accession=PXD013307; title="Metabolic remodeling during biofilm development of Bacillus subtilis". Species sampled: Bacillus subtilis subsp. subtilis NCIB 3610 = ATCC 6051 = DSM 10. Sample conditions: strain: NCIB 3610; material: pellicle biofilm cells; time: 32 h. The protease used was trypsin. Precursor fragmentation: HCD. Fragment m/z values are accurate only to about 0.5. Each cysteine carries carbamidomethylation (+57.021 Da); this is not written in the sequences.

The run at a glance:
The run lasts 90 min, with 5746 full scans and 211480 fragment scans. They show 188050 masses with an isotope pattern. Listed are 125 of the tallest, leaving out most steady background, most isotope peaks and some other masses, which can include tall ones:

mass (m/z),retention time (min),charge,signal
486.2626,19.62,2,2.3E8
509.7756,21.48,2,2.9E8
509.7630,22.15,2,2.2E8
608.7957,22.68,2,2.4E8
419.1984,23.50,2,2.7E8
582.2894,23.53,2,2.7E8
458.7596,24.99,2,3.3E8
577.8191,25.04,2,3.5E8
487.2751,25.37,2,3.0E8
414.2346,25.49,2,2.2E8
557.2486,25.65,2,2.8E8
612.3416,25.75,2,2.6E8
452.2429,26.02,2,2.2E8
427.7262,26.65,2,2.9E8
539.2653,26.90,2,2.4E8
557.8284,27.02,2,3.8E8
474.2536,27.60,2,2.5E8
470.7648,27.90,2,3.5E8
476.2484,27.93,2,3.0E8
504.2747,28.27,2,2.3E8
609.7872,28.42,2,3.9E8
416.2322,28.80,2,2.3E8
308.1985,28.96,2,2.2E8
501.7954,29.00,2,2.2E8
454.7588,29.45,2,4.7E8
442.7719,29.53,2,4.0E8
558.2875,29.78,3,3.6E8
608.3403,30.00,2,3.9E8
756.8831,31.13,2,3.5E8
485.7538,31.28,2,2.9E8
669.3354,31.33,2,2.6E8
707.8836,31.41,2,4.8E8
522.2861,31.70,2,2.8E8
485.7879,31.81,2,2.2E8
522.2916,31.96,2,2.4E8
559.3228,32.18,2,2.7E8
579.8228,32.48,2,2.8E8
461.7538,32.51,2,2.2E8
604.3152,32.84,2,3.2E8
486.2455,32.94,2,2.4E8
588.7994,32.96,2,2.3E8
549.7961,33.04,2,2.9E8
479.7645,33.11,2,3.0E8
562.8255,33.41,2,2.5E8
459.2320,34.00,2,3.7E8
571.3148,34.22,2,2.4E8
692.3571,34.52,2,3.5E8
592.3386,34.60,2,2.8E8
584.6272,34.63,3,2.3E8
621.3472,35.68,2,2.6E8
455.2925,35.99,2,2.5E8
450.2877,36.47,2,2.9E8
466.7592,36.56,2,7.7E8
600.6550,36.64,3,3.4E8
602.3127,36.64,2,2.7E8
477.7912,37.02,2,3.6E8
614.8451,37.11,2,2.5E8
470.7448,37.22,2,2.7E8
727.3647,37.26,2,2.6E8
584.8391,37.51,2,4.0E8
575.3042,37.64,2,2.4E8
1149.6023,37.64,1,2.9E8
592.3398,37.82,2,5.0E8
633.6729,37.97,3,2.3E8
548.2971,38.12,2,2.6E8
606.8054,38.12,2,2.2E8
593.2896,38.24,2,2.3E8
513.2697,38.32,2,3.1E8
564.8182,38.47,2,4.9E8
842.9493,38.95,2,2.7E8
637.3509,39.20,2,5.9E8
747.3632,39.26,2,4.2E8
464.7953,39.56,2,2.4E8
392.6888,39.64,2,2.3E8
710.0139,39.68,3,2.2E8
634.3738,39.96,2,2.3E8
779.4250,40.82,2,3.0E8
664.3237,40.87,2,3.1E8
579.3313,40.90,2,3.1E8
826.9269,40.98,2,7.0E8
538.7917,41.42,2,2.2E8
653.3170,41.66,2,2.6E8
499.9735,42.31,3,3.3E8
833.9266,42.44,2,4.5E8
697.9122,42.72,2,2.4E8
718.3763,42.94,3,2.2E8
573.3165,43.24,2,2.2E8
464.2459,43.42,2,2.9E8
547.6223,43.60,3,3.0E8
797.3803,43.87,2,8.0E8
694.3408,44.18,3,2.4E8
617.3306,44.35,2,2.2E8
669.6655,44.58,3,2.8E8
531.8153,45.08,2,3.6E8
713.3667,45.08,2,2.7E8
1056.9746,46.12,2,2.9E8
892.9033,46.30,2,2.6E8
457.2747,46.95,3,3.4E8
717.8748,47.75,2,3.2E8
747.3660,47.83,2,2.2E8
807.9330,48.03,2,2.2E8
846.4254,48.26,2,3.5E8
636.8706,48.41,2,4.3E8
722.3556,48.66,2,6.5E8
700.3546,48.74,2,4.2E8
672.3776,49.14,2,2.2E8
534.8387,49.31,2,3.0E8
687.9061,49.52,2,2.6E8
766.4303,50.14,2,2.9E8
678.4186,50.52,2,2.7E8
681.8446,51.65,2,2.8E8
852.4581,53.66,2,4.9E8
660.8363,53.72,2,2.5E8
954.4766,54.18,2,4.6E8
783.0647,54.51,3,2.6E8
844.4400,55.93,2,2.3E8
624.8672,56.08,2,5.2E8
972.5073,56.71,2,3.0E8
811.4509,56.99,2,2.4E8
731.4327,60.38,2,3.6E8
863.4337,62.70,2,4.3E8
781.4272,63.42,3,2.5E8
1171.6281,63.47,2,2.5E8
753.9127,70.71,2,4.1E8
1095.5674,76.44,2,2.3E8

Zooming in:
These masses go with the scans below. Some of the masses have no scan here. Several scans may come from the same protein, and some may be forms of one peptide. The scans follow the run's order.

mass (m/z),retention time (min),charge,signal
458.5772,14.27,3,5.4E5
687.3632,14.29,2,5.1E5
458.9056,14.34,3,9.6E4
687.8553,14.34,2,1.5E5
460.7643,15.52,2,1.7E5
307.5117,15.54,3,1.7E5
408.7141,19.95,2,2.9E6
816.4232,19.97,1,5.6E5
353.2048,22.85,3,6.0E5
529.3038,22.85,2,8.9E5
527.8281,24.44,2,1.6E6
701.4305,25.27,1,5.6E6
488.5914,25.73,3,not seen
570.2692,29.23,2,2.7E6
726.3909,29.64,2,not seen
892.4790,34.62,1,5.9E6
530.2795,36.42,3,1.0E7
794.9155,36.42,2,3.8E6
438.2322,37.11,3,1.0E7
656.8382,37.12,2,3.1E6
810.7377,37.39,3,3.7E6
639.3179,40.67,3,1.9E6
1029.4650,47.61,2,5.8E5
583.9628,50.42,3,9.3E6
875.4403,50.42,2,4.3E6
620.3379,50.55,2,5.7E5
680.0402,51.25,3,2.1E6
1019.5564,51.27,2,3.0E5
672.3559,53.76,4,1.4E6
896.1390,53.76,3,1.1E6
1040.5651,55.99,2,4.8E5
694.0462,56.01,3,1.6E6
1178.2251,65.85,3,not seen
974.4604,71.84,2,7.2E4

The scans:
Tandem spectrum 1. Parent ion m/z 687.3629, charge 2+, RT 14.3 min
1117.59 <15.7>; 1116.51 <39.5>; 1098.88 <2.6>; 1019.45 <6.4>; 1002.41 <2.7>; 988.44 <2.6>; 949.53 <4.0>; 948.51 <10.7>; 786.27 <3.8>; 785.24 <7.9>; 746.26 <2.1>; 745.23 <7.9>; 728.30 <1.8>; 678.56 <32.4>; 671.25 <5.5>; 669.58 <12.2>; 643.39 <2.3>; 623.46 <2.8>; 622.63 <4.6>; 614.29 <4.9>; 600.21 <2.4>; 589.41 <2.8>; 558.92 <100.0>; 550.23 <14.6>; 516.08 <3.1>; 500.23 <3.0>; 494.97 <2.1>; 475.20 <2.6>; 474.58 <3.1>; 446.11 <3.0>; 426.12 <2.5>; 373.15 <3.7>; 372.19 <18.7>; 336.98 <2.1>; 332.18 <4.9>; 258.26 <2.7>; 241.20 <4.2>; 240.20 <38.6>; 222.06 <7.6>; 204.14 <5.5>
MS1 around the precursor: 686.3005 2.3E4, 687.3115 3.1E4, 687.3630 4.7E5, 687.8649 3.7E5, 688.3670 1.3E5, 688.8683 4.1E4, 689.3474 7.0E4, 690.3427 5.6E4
Potential peptides:
- EKPAYNGNKPAGK	confident
Source protein: Cell division protein SepF (sepF, O31728)
Peak identities: {"204.14": "y2", "240.20": "b2-H2O", "336.98": "b3-H2O", "372.19": "y4", "373.15": "y4 iso1", "426.12": "b4", "500.23": "y5", "558.92": "y11^2", "614.29": "y6", "671.25": "y7", "678.56": "precursor-H2O^2", "785.24": "y8", "786.27": "y8 iso1", "948.51": "y9", "949.53": "y9 iso1", "1019.45": "y10", "1116.51": "y11", "1117.59": "y11 iso1"}

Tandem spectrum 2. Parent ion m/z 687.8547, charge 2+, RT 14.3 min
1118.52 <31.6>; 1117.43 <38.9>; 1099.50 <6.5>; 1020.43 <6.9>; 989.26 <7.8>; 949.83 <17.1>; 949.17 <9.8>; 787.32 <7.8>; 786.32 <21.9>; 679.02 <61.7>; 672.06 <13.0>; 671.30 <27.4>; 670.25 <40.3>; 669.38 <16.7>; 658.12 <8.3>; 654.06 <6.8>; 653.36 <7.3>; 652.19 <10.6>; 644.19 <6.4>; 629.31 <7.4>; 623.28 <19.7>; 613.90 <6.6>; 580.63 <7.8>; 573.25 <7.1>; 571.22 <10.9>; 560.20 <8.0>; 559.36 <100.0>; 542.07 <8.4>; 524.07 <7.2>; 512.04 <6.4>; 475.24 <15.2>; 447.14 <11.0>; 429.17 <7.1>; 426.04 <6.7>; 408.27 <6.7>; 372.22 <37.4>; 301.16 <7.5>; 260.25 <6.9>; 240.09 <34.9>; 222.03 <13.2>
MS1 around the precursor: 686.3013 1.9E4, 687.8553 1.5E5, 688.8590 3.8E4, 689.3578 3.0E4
Relative to scan 1, this peptide measures about 0.98 Da heavier. Recurring here: scan 1's b4, y4 and y11^2.
Potential peptides:
- EKPAYN(+0.98)GNKPAGK	confident
Source protein: Cell division protein SepF (sepF, O31728)
Peak identities: {"240.09": "b2-H2O", "372.22": "y4", "408.27": "b4-H2O", "426.04": "b4", "475.24": "y9^2", "559.36": "y11^2", "571.22": "b5-H2O", "623.28": "y12^2", "679.02": "precursor-H2O^2", "786.32": "y8", "787.32": "y8 iso1", "949.17": "y9", "1020.43": "y10", "1099.50": "y11-H2O", "1117.43": "y11", "1118.52": "y11 iso1"}

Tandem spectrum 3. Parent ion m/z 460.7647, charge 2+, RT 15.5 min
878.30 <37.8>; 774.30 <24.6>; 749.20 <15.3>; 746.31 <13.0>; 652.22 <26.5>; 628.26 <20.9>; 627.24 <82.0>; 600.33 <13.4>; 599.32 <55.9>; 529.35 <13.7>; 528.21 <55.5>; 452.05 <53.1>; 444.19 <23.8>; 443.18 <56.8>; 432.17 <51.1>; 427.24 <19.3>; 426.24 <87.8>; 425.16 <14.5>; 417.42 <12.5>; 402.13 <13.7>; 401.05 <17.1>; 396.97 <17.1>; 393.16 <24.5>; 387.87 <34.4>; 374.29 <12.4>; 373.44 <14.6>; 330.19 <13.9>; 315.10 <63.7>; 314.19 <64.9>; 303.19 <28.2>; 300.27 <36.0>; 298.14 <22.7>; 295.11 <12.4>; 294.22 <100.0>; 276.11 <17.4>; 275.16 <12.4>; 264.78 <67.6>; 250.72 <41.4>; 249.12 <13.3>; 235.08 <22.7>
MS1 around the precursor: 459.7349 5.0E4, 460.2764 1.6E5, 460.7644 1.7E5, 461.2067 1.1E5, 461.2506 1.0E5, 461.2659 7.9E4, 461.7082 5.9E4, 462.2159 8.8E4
Potential peptides:
- RHPHVFK	fairly confident
Source protein: Uncharacterized protein YabN (yabN, P37556)
Peak identities: {"264.78": "b4^2", "276.11": "b2-H2O or y2-H2O", "294.22": "y2 or b2", "314.19": "y5^2 or b5^2", "387.87": "b6^2", "393.16": "y3", "452.05": "precursor-H2O^2", "528.21": "b4", "529.35": "b4 iso1", "627.24": "y5", "628.26": "y5 iso1", "746.31": "a6 or y6-H2O", "774.30": "b6"}

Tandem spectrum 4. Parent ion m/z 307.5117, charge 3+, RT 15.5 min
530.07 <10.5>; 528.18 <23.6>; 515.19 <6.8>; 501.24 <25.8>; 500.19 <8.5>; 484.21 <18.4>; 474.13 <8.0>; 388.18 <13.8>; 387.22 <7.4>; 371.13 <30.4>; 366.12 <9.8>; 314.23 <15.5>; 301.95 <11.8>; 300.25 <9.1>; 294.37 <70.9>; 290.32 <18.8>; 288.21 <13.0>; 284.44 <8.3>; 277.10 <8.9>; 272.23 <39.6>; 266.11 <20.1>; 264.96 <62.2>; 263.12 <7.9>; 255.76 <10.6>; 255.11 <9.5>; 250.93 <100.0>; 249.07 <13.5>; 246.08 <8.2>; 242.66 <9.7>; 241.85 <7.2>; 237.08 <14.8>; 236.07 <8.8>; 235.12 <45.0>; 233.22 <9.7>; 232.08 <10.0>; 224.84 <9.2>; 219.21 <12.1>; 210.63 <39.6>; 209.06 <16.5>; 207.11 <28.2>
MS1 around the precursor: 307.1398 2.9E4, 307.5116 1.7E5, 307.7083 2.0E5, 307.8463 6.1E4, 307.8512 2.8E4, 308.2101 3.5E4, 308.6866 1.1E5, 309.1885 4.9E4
Potential peptides:
- RHPHVFK	fairly confident
Source protein: Uncharacterized protein YabN (yabN, P37556)
Peak identities: {"264.96": "b4^2", "294.37": "y2 or b2", "314.23": "y5^2 or b5^2", "528.18": "b4"}

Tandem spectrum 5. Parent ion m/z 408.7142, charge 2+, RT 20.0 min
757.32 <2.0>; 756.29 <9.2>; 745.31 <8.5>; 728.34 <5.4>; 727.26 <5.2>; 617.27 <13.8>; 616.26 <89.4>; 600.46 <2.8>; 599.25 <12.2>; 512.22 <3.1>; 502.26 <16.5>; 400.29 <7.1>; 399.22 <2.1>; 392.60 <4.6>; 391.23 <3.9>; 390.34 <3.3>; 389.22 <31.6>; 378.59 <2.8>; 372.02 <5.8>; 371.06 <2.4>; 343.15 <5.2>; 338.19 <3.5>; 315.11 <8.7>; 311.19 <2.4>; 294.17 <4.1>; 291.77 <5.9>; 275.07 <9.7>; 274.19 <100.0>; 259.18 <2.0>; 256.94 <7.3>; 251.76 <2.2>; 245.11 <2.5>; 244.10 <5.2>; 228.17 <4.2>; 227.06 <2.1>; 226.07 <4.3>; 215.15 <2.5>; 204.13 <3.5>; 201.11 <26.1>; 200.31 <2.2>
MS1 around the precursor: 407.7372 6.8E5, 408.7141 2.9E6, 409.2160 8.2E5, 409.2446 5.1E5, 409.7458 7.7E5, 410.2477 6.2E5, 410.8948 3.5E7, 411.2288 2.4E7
Potential peptides:
- AENIDVR	confident
Source protein: SCO1 protein homolog (ypmQ, P54178)
Peak identities: {"201.11": "b2", "251.76": "y4^2", "274.19": "y2", "315.11": "b3", "389.22": "y3", "390.34": "y3 iso1", "502.26": "y4", "599.25": "y5-NH3", "616.26": "y5", "617.27": "y5 iso1", "727.26": "y6-H2O", "728.34": "y6-NH3", "745.31": "y6"}

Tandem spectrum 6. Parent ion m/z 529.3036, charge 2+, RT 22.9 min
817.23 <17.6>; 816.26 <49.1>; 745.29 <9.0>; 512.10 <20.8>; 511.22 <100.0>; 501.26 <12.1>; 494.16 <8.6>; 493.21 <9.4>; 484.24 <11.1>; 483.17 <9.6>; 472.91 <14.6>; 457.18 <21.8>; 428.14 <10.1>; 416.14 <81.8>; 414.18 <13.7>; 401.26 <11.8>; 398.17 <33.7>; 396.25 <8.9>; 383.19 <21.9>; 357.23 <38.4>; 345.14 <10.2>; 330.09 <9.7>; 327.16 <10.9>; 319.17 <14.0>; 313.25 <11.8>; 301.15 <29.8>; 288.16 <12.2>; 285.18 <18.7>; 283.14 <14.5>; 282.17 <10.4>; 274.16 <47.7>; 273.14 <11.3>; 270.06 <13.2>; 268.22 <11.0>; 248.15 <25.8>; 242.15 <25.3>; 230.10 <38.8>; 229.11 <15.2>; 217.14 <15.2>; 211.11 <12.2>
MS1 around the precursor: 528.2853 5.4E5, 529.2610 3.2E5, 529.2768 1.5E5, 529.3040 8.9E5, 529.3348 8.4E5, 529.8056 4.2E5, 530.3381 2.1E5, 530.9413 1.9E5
Potential peptides:
- LKAENIDVR	confident
Source protein: SCO1 protein homolog (ypmQ, P54178)
Peak identities: {"242.15": "b2", "274.16": "y2", "285.18": "a3", "313.25": "b3", "472.91": "y8^2", "484.24": "y4-H2O", "745.29": "y6", "816.26": "y7", "817.23": "y7 iso1"}

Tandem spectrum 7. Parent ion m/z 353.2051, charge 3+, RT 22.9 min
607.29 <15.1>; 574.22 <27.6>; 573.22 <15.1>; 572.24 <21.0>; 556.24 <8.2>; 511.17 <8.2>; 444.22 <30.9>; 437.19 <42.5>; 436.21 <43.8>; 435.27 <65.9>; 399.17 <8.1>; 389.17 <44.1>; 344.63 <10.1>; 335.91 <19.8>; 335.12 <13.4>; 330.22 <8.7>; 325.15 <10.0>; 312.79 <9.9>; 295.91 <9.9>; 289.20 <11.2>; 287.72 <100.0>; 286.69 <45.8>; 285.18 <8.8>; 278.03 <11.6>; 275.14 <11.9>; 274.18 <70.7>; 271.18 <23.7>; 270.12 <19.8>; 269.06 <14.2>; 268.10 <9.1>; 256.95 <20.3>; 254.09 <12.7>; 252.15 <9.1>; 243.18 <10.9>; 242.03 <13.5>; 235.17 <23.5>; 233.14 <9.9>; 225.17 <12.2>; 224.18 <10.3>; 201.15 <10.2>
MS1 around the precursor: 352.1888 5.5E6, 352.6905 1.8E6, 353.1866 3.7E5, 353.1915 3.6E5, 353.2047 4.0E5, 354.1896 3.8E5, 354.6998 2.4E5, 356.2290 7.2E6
Relative to scan 5, the neutral mass is about 241.18 Da heavier. Recurring here: that scan's y2 and y3. Moved by the same mass: that scan's b3 to 556.24 (b5 here).
Potential peptides:
- LKAENIDVR	confident
Source protein: SCO1 protein homolog (ypmQ, P54178)
Peak identities: {"224.18": "b2-H2O", "225.17": "b2-NH3", "242.03": "b2", "274.18": "y2", "285.18": "a3", "335.12": "b6^2", "389.17": "y3", "556.24": "b5"}

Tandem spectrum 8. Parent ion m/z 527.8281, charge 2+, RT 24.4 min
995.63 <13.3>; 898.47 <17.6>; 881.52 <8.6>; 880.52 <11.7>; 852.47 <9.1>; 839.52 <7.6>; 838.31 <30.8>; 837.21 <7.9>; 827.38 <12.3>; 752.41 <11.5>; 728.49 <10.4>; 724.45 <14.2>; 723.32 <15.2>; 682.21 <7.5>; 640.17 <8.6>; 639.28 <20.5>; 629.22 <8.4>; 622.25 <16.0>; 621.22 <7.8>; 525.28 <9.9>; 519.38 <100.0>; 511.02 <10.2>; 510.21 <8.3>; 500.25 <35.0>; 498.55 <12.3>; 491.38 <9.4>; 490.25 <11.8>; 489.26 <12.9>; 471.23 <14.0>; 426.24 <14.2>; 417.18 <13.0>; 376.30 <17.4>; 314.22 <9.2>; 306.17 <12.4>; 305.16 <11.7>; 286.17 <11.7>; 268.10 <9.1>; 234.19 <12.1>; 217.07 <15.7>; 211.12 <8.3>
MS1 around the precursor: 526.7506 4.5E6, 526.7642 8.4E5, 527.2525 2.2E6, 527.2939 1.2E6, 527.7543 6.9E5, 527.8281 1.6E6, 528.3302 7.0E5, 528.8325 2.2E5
Potential peptides:
- RAVVVNLQR	confident
Source protein: Cell division protein SepF (sepF, O31728)
Peak identities: {"211.12": "b2-NH3", "286.17": "y2-NH3", "426.24": "b4", "525.28": "b5", "621.22": "b6-H2O", "622.25": "b6-NH3", "629.22": "y5", "639.28": "b6", "640.17": "b6 iso1", "728.49": "y6", "752.41": "b7", "827.38": "y7", "852.47": "a8", "880.52": "b8", "898.47": "y8"}

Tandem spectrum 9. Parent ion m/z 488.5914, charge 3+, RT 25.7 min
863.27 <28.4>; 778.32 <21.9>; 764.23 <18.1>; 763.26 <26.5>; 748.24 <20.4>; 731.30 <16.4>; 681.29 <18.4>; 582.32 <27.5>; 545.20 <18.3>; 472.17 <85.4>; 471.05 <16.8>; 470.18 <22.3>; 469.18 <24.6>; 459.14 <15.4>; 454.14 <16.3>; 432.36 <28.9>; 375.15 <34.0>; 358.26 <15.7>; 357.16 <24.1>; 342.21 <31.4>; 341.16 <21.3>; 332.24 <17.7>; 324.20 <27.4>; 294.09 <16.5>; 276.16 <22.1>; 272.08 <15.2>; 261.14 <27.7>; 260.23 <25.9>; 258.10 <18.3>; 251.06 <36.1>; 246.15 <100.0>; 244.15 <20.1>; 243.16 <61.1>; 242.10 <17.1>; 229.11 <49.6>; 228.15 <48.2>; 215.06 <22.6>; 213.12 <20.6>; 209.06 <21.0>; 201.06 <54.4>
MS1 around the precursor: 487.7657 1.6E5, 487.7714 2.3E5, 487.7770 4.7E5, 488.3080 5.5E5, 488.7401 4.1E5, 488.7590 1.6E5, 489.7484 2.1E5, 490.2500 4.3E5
Potential peptides: no reliable match

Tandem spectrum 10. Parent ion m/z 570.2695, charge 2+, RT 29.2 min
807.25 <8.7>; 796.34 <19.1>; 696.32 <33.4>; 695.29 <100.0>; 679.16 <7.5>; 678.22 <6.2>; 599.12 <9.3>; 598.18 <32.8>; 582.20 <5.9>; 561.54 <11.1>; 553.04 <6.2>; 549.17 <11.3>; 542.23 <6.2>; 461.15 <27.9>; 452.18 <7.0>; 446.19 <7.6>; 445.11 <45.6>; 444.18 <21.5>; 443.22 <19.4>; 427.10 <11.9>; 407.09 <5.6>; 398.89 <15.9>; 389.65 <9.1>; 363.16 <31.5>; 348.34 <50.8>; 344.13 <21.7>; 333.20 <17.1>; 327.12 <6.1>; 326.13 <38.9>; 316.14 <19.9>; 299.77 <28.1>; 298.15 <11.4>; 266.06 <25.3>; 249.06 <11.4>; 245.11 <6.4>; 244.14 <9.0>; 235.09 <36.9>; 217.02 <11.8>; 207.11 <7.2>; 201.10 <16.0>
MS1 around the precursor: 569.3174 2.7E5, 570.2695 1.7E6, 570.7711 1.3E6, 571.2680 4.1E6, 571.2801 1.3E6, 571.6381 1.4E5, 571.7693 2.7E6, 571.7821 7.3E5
Potential peptides: unidentified

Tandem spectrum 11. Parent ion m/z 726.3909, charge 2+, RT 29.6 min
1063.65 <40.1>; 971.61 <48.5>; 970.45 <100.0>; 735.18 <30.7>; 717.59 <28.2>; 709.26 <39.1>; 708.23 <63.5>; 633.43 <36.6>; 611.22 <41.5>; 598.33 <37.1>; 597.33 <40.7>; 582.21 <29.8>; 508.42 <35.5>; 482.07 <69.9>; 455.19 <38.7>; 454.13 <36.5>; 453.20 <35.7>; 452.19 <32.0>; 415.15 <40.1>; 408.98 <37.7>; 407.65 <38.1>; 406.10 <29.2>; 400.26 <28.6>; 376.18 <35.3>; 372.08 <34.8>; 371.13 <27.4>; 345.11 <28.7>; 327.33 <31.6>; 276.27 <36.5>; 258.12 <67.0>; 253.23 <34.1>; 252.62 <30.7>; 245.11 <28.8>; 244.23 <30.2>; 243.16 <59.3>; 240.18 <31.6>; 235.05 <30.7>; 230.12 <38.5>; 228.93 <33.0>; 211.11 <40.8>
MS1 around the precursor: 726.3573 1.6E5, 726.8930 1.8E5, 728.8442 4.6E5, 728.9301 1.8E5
Potential peptides:
- TKDHPLIEELEK	fairly confident
Source protein: Uncharacterized protein YabN (yabN, P37556)
Peak identities: {"230.12": "b2", "276.27": "y2", "345.11": "b3", "371.13": "y3-H2O", "482.07": "b4", "717.59": "precursor-H2O^2", "970.45": "y8", "971.61": "y8 iso1", "1063.65": "b9"}

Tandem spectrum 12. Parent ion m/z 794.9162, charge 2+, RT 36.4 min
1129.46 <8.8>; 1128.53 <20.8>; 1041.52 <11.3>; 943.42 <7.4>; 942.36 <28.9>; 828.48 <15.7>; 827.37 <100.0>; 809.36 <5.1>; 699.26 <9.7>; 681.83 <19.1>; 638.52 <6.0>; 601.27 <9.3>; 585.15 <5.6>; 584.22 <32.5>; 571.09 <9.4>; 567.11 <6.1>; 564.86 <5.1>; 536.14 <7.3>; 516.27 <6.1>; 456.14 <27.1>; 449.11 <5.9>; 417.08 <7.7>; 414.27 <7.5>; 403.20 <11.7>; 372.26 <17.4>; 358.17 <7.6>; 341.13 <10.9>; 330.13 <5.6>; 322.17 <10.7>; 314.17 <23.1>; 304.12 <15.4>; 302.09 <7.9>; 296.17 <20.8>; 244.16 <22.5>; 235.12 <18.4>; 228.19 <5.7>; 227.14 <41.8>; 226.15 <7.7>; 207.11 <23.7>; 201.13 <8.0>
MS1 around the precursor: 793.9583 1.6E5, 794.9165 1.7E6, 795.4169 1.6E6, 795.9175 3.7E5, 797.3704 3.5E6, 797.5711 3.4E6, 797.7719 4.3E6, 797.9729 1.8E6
Potential peptides:
- IISFSVDPENDKPK	confident
Source protein: SCO1 protein homolog (ypmQ, P54178)
Peak identities: {"226.15": "y2-H2O", "227.14": "b2", "244.16": "y2", "296.17": "b3-H2O", "314.17": "b3", "372.26": "y3", "414.27": "y7^2", "564.86": "y10^2", "584.22": "y5-NH3", "585.15": "y5-NH3 iso1", "601.27": "y5", "638.52": "y11^2", "681.83": "y12^2", "809.36": "y7-H2O", "827.37": "y7", "828.48": "y7 iso1", "942.36": "y8", "943.42": "y8 iso1", "1041.52": "y9", "1128.53": "y10", "1129.46": "y10 iso1"}

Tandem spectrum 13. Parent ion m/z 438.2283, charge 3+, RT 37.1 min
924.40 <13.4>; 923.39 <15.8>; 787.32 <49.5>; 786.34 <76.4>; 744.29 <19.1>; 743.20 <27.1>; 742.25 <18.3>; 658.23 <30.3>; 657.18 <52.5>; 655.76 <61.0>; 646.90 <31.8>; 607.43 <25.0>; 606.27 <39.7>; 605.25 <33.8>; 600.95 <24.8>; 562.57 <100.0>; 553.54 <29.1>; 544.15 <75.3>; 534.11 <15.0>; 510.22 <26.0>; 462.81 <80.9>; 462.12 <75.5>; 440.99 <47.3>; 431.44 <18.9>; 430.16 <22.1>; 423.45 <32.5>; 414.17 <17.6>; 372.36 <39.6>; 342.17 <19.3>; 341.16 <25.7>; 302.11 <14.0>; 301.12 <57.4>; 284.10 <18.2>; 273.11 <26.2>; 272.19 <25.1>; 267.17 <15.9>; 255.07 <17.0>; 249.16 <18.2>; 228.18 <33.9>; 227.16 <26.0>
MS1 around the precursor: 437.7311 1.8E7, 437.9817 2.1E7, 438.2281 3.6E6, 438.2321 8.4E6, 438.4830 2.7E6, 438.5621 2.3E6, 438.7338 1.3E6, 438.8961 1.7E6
Potential peptides:
- LLYHEFSTFR	confident
Source protein: Uncharacterized protein YabN (yabN, P37556)
Peak identities: {"227.16": "b2", "462.12": "y7^2", "510.22": "y4", "544.15": "y8^2", "657.18": "y5", "786.34": "y6", "787.32": "y6 iso1", "923.39": "y7"}

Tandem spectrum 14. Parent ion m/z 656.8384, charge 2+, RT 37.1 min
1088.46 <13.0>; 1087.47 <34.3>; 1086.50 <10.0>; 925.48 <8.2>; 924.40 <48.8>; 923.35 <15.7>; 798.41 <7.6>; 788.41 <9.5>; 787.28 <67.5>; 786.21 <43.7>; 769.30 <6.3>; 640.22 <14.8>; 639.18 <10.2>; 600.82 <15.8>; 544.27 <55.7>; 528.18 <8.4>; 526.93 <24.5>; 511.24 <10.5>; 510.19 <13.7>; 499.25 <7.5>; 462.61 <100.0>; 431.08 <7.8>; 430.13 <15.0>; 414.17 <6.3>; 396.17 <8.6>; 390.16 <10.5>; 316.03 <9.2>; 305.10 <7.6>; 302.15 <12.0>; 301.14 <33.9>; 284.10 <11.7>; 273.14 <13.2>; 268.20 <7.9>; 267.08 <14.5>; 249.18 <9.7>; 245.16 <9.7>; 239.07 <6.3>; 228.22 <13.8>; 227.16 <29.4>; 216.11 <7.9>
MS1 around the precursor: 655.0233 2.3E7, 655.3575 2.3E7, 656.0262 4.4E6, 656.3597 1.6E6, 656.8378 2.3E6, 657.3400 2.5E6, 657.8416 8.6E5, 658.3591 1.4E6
Same neutral mass as scan 13, in a different charge state and at about the same time. Recurring here: scan 13's b2, y4, y6, y7 and y7^2.
Potential peptides:
- LLYHEFSTFR	fairly confident
Source protein: Uncharacterized protein YabN (yabN, P37556)
Peak identities: {"227.16": "b2", "305.10": "y2-NH3", "390.16": "b3", "462.61": "y7^2", "499.25": "a4", "510.19": "y4", "640.22": "y5-NH3", "769.30": "y6-NH3", "786.21": "y6", "923.35": "y7", "1086.50": "y8"}

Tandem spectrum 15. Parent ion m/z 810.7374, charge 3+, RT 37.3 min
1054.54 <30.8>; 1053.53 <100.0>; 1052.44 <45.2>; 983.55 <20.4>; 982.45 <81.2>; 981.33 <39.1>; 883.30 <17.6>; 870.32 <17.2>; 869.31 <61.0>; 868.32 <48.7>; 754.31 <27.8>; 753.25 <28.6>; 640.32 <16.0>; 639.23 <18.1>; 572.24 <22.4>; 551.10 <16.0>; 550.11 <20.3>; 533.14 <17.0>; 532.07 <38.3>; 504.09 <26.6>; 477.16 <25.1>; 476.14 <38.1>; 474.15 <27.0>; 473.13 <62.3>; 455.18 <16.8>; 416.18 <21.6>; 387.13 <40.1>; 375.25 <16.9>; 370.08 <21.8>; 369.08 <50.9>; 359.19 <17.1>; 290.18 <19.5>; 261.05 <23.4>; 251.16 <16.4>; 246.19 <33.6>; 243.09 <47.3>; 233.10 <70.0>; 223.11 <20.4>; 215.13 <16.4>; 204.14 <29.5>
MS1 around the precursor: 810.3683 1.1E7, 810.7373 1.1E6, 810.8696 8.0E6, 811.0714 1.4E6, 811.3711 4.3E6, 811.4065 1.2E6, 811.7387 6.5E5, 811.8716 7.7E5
Potential peptides:
- KPEGEDQVIHQSSFYLVGPDGK	tentative
Source protein: SCO1 protein homolog (ypmQ, P54178), if the peptide is right
Peak identities: {"204.14": "y2", "416.18": "y4", "455.18": "y5-H2O", "473.13": "y5", "474.15": "y5 iso1", "572.24": "y6", "639.23": "b6-NH3", "883.30": "b8"}

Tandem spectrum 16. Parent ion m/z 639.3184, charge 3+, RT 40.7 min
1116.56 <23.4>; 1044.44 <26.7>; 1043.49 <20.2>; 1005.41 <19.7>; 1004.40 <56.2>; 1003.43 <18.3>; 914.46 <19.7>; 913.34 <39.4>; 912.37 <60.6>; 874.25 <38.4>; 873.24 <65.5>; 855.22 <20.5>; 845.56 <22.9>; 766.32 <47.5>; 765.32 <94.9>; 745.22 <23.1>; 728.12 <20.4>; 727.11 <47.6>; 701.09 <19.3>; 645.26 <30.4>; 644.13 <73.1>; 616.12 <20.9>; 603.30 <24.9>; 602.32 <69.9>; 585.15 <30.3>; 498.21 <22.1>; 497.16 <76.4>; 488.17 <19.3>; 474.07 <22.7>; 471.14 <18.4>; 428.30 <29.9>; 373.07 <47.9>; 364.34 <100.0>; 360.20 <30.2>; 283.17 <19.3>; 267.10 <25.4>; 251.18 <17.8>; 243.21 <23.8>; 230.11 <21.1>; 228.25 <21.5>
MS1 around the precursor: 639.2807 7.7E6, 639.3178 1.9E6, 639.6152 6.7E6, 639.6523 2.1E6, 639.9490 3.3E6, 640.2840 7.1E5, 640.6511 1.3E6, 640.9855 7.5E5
Potential peptides:
- VQDENDVLANWEDIKK	fairly confident
Source protein: Uncharacterized protein YabN (yabN, P37556)
Peak identities: {"228.25": "b2", "373.07": "y9^3", "701.09": "b6", "765.32": "b13^2", "1003.43": "y8", "1116.56": "y9"}

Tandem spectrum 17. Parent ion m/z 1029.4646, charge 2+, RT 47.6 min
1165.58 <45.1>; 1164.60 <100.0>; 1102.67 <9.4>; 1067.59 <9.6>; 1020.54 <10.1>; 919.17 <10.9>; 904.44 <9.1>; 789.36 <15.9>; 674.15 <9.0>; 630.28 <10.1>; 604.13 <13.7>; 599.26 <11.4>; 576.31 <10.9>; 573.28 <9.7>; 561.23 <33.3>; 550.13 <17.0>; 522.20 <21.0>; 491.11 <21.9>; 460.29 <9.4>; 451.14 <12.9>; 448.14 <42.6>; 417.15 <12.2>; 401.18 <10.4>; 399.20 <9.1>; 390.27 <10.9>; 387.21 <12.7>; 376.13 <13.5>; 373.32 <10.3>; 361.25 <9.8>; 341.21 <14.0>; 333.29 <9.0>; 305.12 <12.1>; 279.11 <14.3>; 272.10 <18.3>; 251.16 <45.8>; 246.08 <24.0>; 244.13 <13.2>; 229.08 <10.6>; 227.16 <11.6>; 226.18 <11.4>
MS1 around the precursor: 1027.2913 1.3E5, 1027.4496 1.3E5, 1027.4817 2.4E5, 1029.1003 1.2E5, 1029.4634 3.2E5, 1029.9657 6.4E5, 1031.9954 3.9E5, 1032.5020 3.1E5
Potential peptides:
- DYN(+0.98)GVENTPYDDIISDVK	confident
Source protein: SCO1 protein homolog (ypmQ, P54178)
Peak identities: {"229.08": "y2-NH3", "246.08": "y2", "251.16": "a2", "279.11": "b2", "361.25": "y3", "376.13": "b3-H2O", "448.14": "y4", "451.14": "b4", "522.20": "a5", "550.13": "b5", "561.23": "y5", "789.36": "y7", "904.44": "y8", "1020.54": "precursor-H2O^2", "1067.59": "y9", "1164.60": "y10", "1165.58": "y10 iso1"}

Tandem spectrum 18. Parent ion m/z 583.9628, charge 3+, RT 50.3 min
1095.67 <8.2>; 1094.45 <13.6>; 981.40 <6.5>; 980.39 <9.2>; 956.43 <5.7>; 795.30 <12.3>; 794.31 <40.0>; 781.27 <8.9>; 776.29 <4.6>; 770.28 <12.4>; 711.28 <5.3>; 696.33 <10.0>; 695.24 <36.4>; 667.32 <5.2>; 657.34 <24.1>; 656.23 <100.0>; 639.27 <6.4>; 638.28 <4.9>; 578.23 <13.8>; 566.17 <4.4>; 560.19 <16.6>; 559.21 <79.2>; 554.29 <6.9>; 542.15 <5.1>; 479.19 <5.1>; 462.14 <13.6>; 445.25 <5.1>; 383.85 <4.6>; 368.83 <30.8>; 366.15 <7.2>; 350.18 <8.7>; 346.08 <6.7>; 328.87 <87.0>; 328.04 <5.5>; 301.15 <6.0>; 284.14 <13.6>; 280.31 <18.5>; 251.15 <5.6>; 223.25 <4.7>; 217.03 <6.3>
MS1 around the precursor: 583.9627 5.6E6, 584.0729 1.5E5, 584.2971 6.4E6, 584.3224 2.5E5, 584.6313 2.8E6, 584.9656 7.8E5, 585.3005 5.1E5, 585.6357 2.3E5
Potential peptides:
- DTEVHIVWNPPWTR	confident
Source protein: Fe-S protein maturation auxiliary factor YitW (yitW, P70949)
Peak identities: {"217.03": "b2", "280.31": "y4^2", "328.04": "b3-H2O", "328.87": "y5^2", "346.08": "b3", "462.14": "y3", "479.19": "y7^2", "542.15": "y4-NH3", "559.21": "y4", "560.19": "y4 iso1", "578.23": "precursor-H2O^3", "638.28": "y5-H2O", "639.27": "y5-NH3", "656.23": "y5", "657.34": "y5 iso1", "667.32": "a6", "695.24": "b6", "696.33": "b6 iso1", "770.28": "y6", "776.29": "b7-H2O", "794.31": "b7", "795.30": "b7 iso1", "956.43": "y7", "980.39": "b8", "981.40": "b8 iso1", "1094.45": "b9"}

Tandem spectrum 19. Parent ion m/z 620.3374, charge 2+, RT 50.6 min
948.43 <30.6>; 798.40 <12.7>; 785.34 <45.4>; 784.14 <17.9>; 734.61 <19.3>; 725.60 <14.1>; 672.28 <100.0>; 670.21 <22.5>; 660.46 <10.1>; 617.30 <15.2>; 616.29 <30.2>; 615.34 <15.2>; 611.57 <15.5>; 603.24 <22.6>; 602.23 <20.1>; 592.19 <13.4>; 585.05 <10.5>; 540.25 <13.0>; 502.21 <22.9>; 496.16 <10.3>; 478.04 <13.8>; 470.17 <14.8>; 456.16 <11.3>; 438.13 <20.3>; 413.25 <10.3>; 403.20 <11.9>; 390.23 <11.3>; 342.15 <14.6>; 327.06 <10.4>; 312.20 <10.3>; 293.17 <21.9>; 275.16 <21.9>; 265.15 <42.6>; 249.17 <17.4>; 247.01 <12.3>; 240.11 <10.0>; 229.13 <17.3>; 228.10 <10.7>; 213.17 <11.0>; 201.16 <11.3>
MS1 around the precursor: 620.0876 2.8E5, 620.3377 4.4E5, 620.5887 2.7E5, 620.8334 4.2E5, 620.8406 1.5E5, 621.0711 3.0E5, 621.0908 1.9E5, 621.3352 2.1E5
Potential peptides: no reliable match

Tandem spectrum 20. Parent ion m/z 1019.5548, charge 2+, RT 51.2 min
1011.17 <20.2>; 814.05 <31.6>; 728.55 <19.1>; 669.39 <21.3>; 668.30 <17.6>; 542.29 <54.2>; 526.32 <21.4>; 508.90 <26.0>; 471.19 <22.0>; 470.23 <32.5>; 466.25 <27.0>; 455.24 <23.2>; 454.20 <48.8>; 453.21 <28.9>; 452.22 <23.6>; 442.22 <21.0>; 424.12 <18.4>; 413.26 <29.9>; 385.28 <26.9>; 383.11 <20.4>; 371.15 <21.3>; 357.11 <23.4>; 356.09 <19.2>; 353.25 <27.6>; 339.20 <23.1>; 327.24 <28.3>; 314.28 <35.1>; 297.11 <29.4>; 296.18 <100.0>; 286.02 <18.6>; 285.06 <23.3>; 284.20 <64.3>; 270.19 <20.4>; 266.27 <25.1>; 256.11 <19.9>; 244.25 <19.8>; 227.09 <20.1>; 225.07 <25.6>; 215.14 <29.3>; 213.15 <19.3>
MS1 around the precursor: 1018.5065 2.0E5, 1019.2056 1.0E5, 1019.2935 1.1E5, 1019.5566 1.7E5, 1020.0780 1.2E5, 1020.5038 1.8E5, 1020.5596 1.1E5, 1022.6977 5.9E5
Potential peptides:
- ITVVGLGAGDMDQLTIGIHK	fairly confident
Source protein: Uncharacterized protein YabN (yabN, P37556)
Peak identities: {"215.14": "b2", "284.20": "y2", "296.18": "b3-H2O", "314.28": "b3", "385.28": "a4", "413.26": "b4", "442.22": "a5", "452.22": "b5-H2O", "454.20": "y4", "470.23": "b5", "668.30": "y6", "728.55": "y14^2"}

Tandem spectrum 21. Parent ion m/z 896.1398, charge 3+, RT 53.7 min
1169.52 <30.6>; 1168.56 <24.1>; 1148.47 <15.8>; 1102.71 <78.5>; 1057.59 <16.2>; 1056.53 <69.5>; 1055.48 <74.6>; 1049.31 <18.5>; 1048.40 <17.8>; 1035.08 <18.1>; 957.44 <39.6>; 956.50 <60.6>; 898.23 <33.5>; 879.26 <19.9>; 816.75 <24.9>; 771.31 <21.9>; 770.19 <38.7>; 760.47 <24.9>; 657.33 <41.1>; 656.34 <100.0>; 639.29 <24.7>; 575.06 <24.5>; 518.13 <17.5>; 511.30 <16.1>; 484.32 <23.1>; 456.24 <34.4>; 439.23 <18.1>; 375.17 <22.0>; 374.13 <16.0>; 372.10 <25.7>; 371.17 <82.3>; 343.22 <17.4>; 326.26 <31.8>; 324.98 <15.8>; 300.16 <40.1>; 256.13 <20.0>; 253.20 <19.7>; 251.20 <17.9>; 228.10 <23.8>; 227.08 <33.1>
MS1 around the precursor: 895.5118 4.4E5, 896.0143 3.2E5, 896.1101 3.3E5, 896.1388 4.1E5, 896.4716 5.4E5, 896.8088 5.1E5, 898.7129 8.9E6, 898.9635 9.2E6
Relative to scan 18, the neutral mass is about 936.53 Da heavier. Shared peaks include that scan's y5, y6 and y7.
Potential peptides:
- ALADLPEVKDTEVHIVWNPPWTR	fairly confident
Source protein: Fe-S protein maturation auxiliary factor YitW (yitW, P70949)
Peak identities: {"256.13": "b3", "343.22": "a4", "371.17": "b4", "372.10": "b4 iso1", "456.24": "a5", "484.32": "b5", "639.29": "y5-NH3", "656.34": "y5", "657.33": "y5 iso1", "770.19": "y6", "771.31": "y6 iso1", "816.75": "b15^2", "956.50": "y7", "957.44": "y7 iso1", "1055.48": "y8", "1168.56": "y9"}

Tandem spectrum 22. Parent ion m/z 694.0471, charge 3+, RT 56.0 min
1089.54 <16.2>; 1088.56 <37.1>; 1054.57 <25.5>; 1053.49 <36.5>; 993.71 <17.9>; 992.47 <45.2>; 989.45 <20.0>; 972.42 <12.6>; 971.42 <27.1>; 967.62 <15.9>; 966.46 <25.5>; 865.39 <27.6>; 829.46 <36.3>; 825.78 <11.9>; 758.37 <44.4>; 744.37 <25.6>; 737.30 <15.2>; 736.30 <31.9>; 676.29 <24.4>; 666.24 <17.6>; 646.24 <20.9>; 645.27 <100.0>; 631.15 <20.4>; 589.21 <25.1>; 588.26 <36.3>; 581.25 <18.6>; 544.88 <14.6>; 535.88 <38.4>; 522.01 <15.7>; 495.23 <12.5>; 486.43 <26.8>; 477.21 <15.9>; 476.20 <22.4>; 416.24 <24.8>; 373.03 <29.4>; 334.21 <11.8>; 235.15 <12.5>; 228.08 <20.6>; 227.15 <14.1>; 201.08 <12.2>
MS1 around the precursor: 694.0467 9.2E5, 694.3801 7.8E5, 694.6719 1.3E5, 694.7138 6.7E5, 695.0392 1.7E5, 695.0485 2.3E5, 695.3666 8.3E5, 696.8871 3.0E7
Potential peptides:
- RIVDFLSGTVYAIGGDIQR	confident
Source protein: Cell division protein SepF (sepF, O31728)
Peak identities: {"416.24": "y3", "486.43": "b9-H2O^2", "495.23": "b9^2", "535.88": "b10-H2O^2", "544.88": "b10^2", "588.26": "y5", "645.27": "y6", "646.24": "y6 iso1", "744.37": "b6", "758.37": "y7", "829.46": "y8", "989.45": "b9", "992.47": "y9", "1088.56": "b10", "1089.54": "b10 iso1"}

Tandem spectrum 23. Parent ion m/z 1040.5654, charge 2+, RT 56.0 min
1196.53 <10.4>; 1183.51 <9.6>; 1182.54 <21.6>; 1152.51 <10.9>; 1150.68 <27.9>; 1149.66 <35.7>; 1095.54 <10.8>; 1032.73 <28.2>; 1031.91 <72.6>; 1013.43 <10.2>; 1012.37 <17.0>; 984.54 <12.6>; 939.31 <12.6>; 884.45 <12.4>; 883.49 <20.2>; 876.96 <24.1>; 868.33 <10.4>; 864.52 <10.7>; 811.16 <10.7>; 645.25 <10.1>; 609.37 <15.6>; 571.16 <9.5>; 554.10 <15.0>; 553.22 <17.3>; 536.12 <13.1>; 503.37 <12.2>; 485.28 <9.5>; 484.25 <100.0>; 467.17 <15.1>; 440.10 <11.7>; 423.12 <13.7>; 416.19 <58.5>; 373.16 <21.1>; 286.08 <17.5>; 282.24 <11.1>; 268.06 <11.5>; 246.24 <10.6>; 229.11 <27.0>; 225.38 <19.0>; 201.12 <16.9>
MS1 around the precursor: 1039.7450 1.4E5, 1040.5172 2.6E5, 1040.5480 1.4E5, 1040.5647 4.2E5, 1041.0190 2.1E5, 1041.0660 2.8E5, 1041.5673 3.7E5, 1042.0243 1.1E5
Potential peptides:
- RIVDFLSGTVYAIGGDIQR	tentative
Source protein: Cell division protein SepF (sepF, O31728), if the peptide is right
Peak identities: {"286.08": "y2-NH3", "416.19": "y3", "467.17": "b4-NH3", "484.25": "b4", "485.28": "b4 iso1", "645.25": "y6", "1031.91": "precursor-H2O^2"}

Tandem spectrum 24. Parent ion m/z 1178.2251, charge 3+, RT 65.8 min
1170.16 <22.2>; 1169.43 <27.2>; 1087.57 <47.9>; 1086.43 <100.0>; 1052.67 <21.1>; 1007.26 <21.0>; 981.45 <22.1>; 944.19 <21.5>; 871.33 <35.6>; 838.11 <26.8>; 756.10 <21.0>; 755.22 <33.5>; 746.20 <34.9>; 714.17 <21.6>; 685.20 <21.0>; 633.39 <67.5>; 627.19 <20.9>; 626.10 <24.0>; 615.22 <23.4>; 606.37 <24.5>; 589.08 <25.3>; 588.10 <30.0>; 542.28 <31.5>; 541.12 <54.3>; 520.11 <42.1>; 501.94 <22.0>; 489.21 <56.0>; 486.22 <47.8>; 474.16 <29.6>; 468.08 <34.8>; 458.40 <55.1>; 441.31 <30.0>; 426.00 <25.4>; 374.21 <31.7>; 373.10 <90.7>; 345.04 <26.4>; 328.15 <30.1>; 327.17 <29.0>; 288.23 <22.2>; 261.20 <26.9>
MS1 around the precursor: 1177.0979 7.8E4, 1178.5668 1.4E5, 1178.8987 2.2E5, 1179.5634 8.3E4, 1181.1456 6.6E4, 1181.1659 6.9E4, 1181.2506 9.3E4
Potential peptides:
- IGSDIFLCTPDNVDVSGTISELISEDEHQRW	fairly confident
Source protein: Cell division protein SepF (sepF, O31728)
Peak identities: {"373.10": "b4", "374.21": "b4 iso1", "486.22": "b5", "489.21": "y3", "615.22": "b6-H2O", "633.39": "b6", "755.22": "y5", "756.10": "y5 iso1", "944.19": "y16^2", "981.45": "y7-H2O", "1086.43": "y8", "1087.57": "y8 iso1"}

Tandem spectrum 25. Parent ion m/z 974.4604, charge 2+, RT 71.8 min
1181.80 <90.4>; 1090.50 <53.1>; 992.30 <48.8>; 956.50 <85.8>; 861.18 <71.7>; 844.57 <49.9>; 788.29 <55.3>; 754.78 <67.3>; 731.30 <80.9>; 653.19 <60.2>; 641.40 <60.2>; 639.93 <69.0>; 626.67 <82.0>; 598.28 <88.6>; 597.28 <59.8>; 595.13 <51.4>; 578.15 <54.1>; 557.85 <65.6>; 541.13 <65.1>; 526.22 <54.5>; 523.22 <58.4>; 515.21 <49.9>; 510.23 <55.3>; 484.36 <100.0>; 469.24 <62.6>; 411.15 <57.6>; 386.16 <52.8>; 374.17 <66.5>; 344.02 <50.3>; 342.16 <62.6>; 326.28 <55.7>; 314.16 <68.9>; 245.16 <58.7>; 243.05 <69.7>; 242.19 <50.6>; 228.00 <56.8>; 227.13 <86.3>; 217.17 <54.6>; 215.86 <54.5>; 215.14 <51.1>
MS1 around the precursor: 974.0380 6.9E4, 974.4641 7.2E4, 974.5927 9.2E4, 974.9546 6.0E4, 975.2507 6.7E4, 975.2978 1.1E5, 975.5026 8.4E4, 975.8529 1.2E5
Potential peptides: not identified

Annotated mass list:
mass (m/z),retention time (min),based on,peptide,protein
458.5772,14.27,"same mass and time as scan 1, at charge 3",EKPAYNGNKPAGK,sepF
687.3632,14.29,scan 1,EKPAYNGNKPAGK,sepF
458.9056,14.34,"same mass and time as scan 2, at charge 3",EKPAYN(+0.98)GNKPAGK,sepF
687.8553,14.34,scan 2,EKPAYN(+0.98)GNKPAGK,sepF
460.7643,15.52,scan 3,RHPHVFK,yabN
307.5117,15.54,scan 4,RHPHVFK,yabN
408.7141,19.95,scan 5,AENIDVR,ypmQ
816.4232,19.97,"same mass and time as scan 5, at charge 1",AENIDVR,ypmQ
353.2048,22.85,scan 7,LKAENIDVR,ypmQ
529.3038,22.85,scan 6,LKAENIDVR,ypmQ
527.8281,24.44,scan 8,RAVVVNLQR,sepF
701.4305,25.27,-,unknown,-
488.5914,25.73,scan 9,unknown,-
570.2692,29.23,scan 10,unknown,-
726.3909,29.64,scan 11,TKDHPLIEELEK,yabN
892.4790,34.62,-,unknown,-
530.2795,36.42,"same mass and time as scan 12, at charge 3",IISFSVDPENDKPK,ypmQ
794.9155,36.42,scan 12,IISFSVDPENDKPK,ypmQ
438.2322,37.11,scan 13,LLYHEFSTFR,yabN
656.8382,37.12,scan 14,LLYHEFSTFR,yabN
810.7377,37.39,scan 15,KPEGEDQVIHQSSFYLVGPDGK (uncertain),"ypmQ, if the peptide is right"
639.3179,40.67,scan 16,VQDENDVLANWEDIKK,yabN
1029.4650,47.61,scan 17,DYN(+0.98)GVENTPYDDIISDVK,ypmQ
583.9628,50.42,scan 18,DTEVHIVWNPPWTR,yitW
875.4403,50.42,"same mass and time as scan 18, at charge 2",DTEVHIVWNPPWTR,yitW
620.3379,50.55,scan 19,unknown,-
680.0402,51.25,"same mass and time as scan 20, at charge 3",ITVVGLGAGDMDQLTIGIHK,yabN
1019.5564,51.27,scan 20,ITVVGLGAGDMDQLTIGIHK,yabN
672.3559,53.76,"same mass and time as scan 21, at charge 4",ALADLPEVKDTEVHIVWNPPWTR,yitW
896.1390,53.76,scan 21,ALADLPEVKDTEVHIVWNPPWTR,yitW
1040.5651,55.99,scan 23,RIVDFLSGTVYAIGGDIQR (uncertain),"sepF, if the peptide is right"
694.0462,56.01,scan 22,RIVDFLSGTVYAIGGDIQR,sepF
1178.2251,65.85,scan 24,IGSDIFLCTPDNVDVSGTISELISEDEHQRW,sepF
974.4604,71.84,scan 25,unknown,-

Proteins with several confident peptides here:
- Scans 1, 2, 8, 22 and 24: 4 peptides of Cell division protein SepF (sepF, O31728). These scans cover residues 37-49, 86-94 and 102-151 of its 151 residues. Scan 23 may belong here too.
- Scans 3, 4, 11, 13, 14, 16 and 20: 5 peptides of Uncharacterized protein YabN (yabN, P37556). These scans cover residues 5-24, 36-47, 228-237, 323-329 and 333-348 of its 489 residues.
- Scans 5, 6, 7, 12 and 17: 4 peptides of SCO1 protein homolog (ypmQ, P54178). These scans cover residues 82-104 and 170-187 of its 193 residues. Scan 15 may belong here too.
- Scans 18 and 21: 2 peptides of Fe-S protein maturation auxiliary factor YitW (yitW, P70949). These scans cover residues 66-88 of its 102 residues.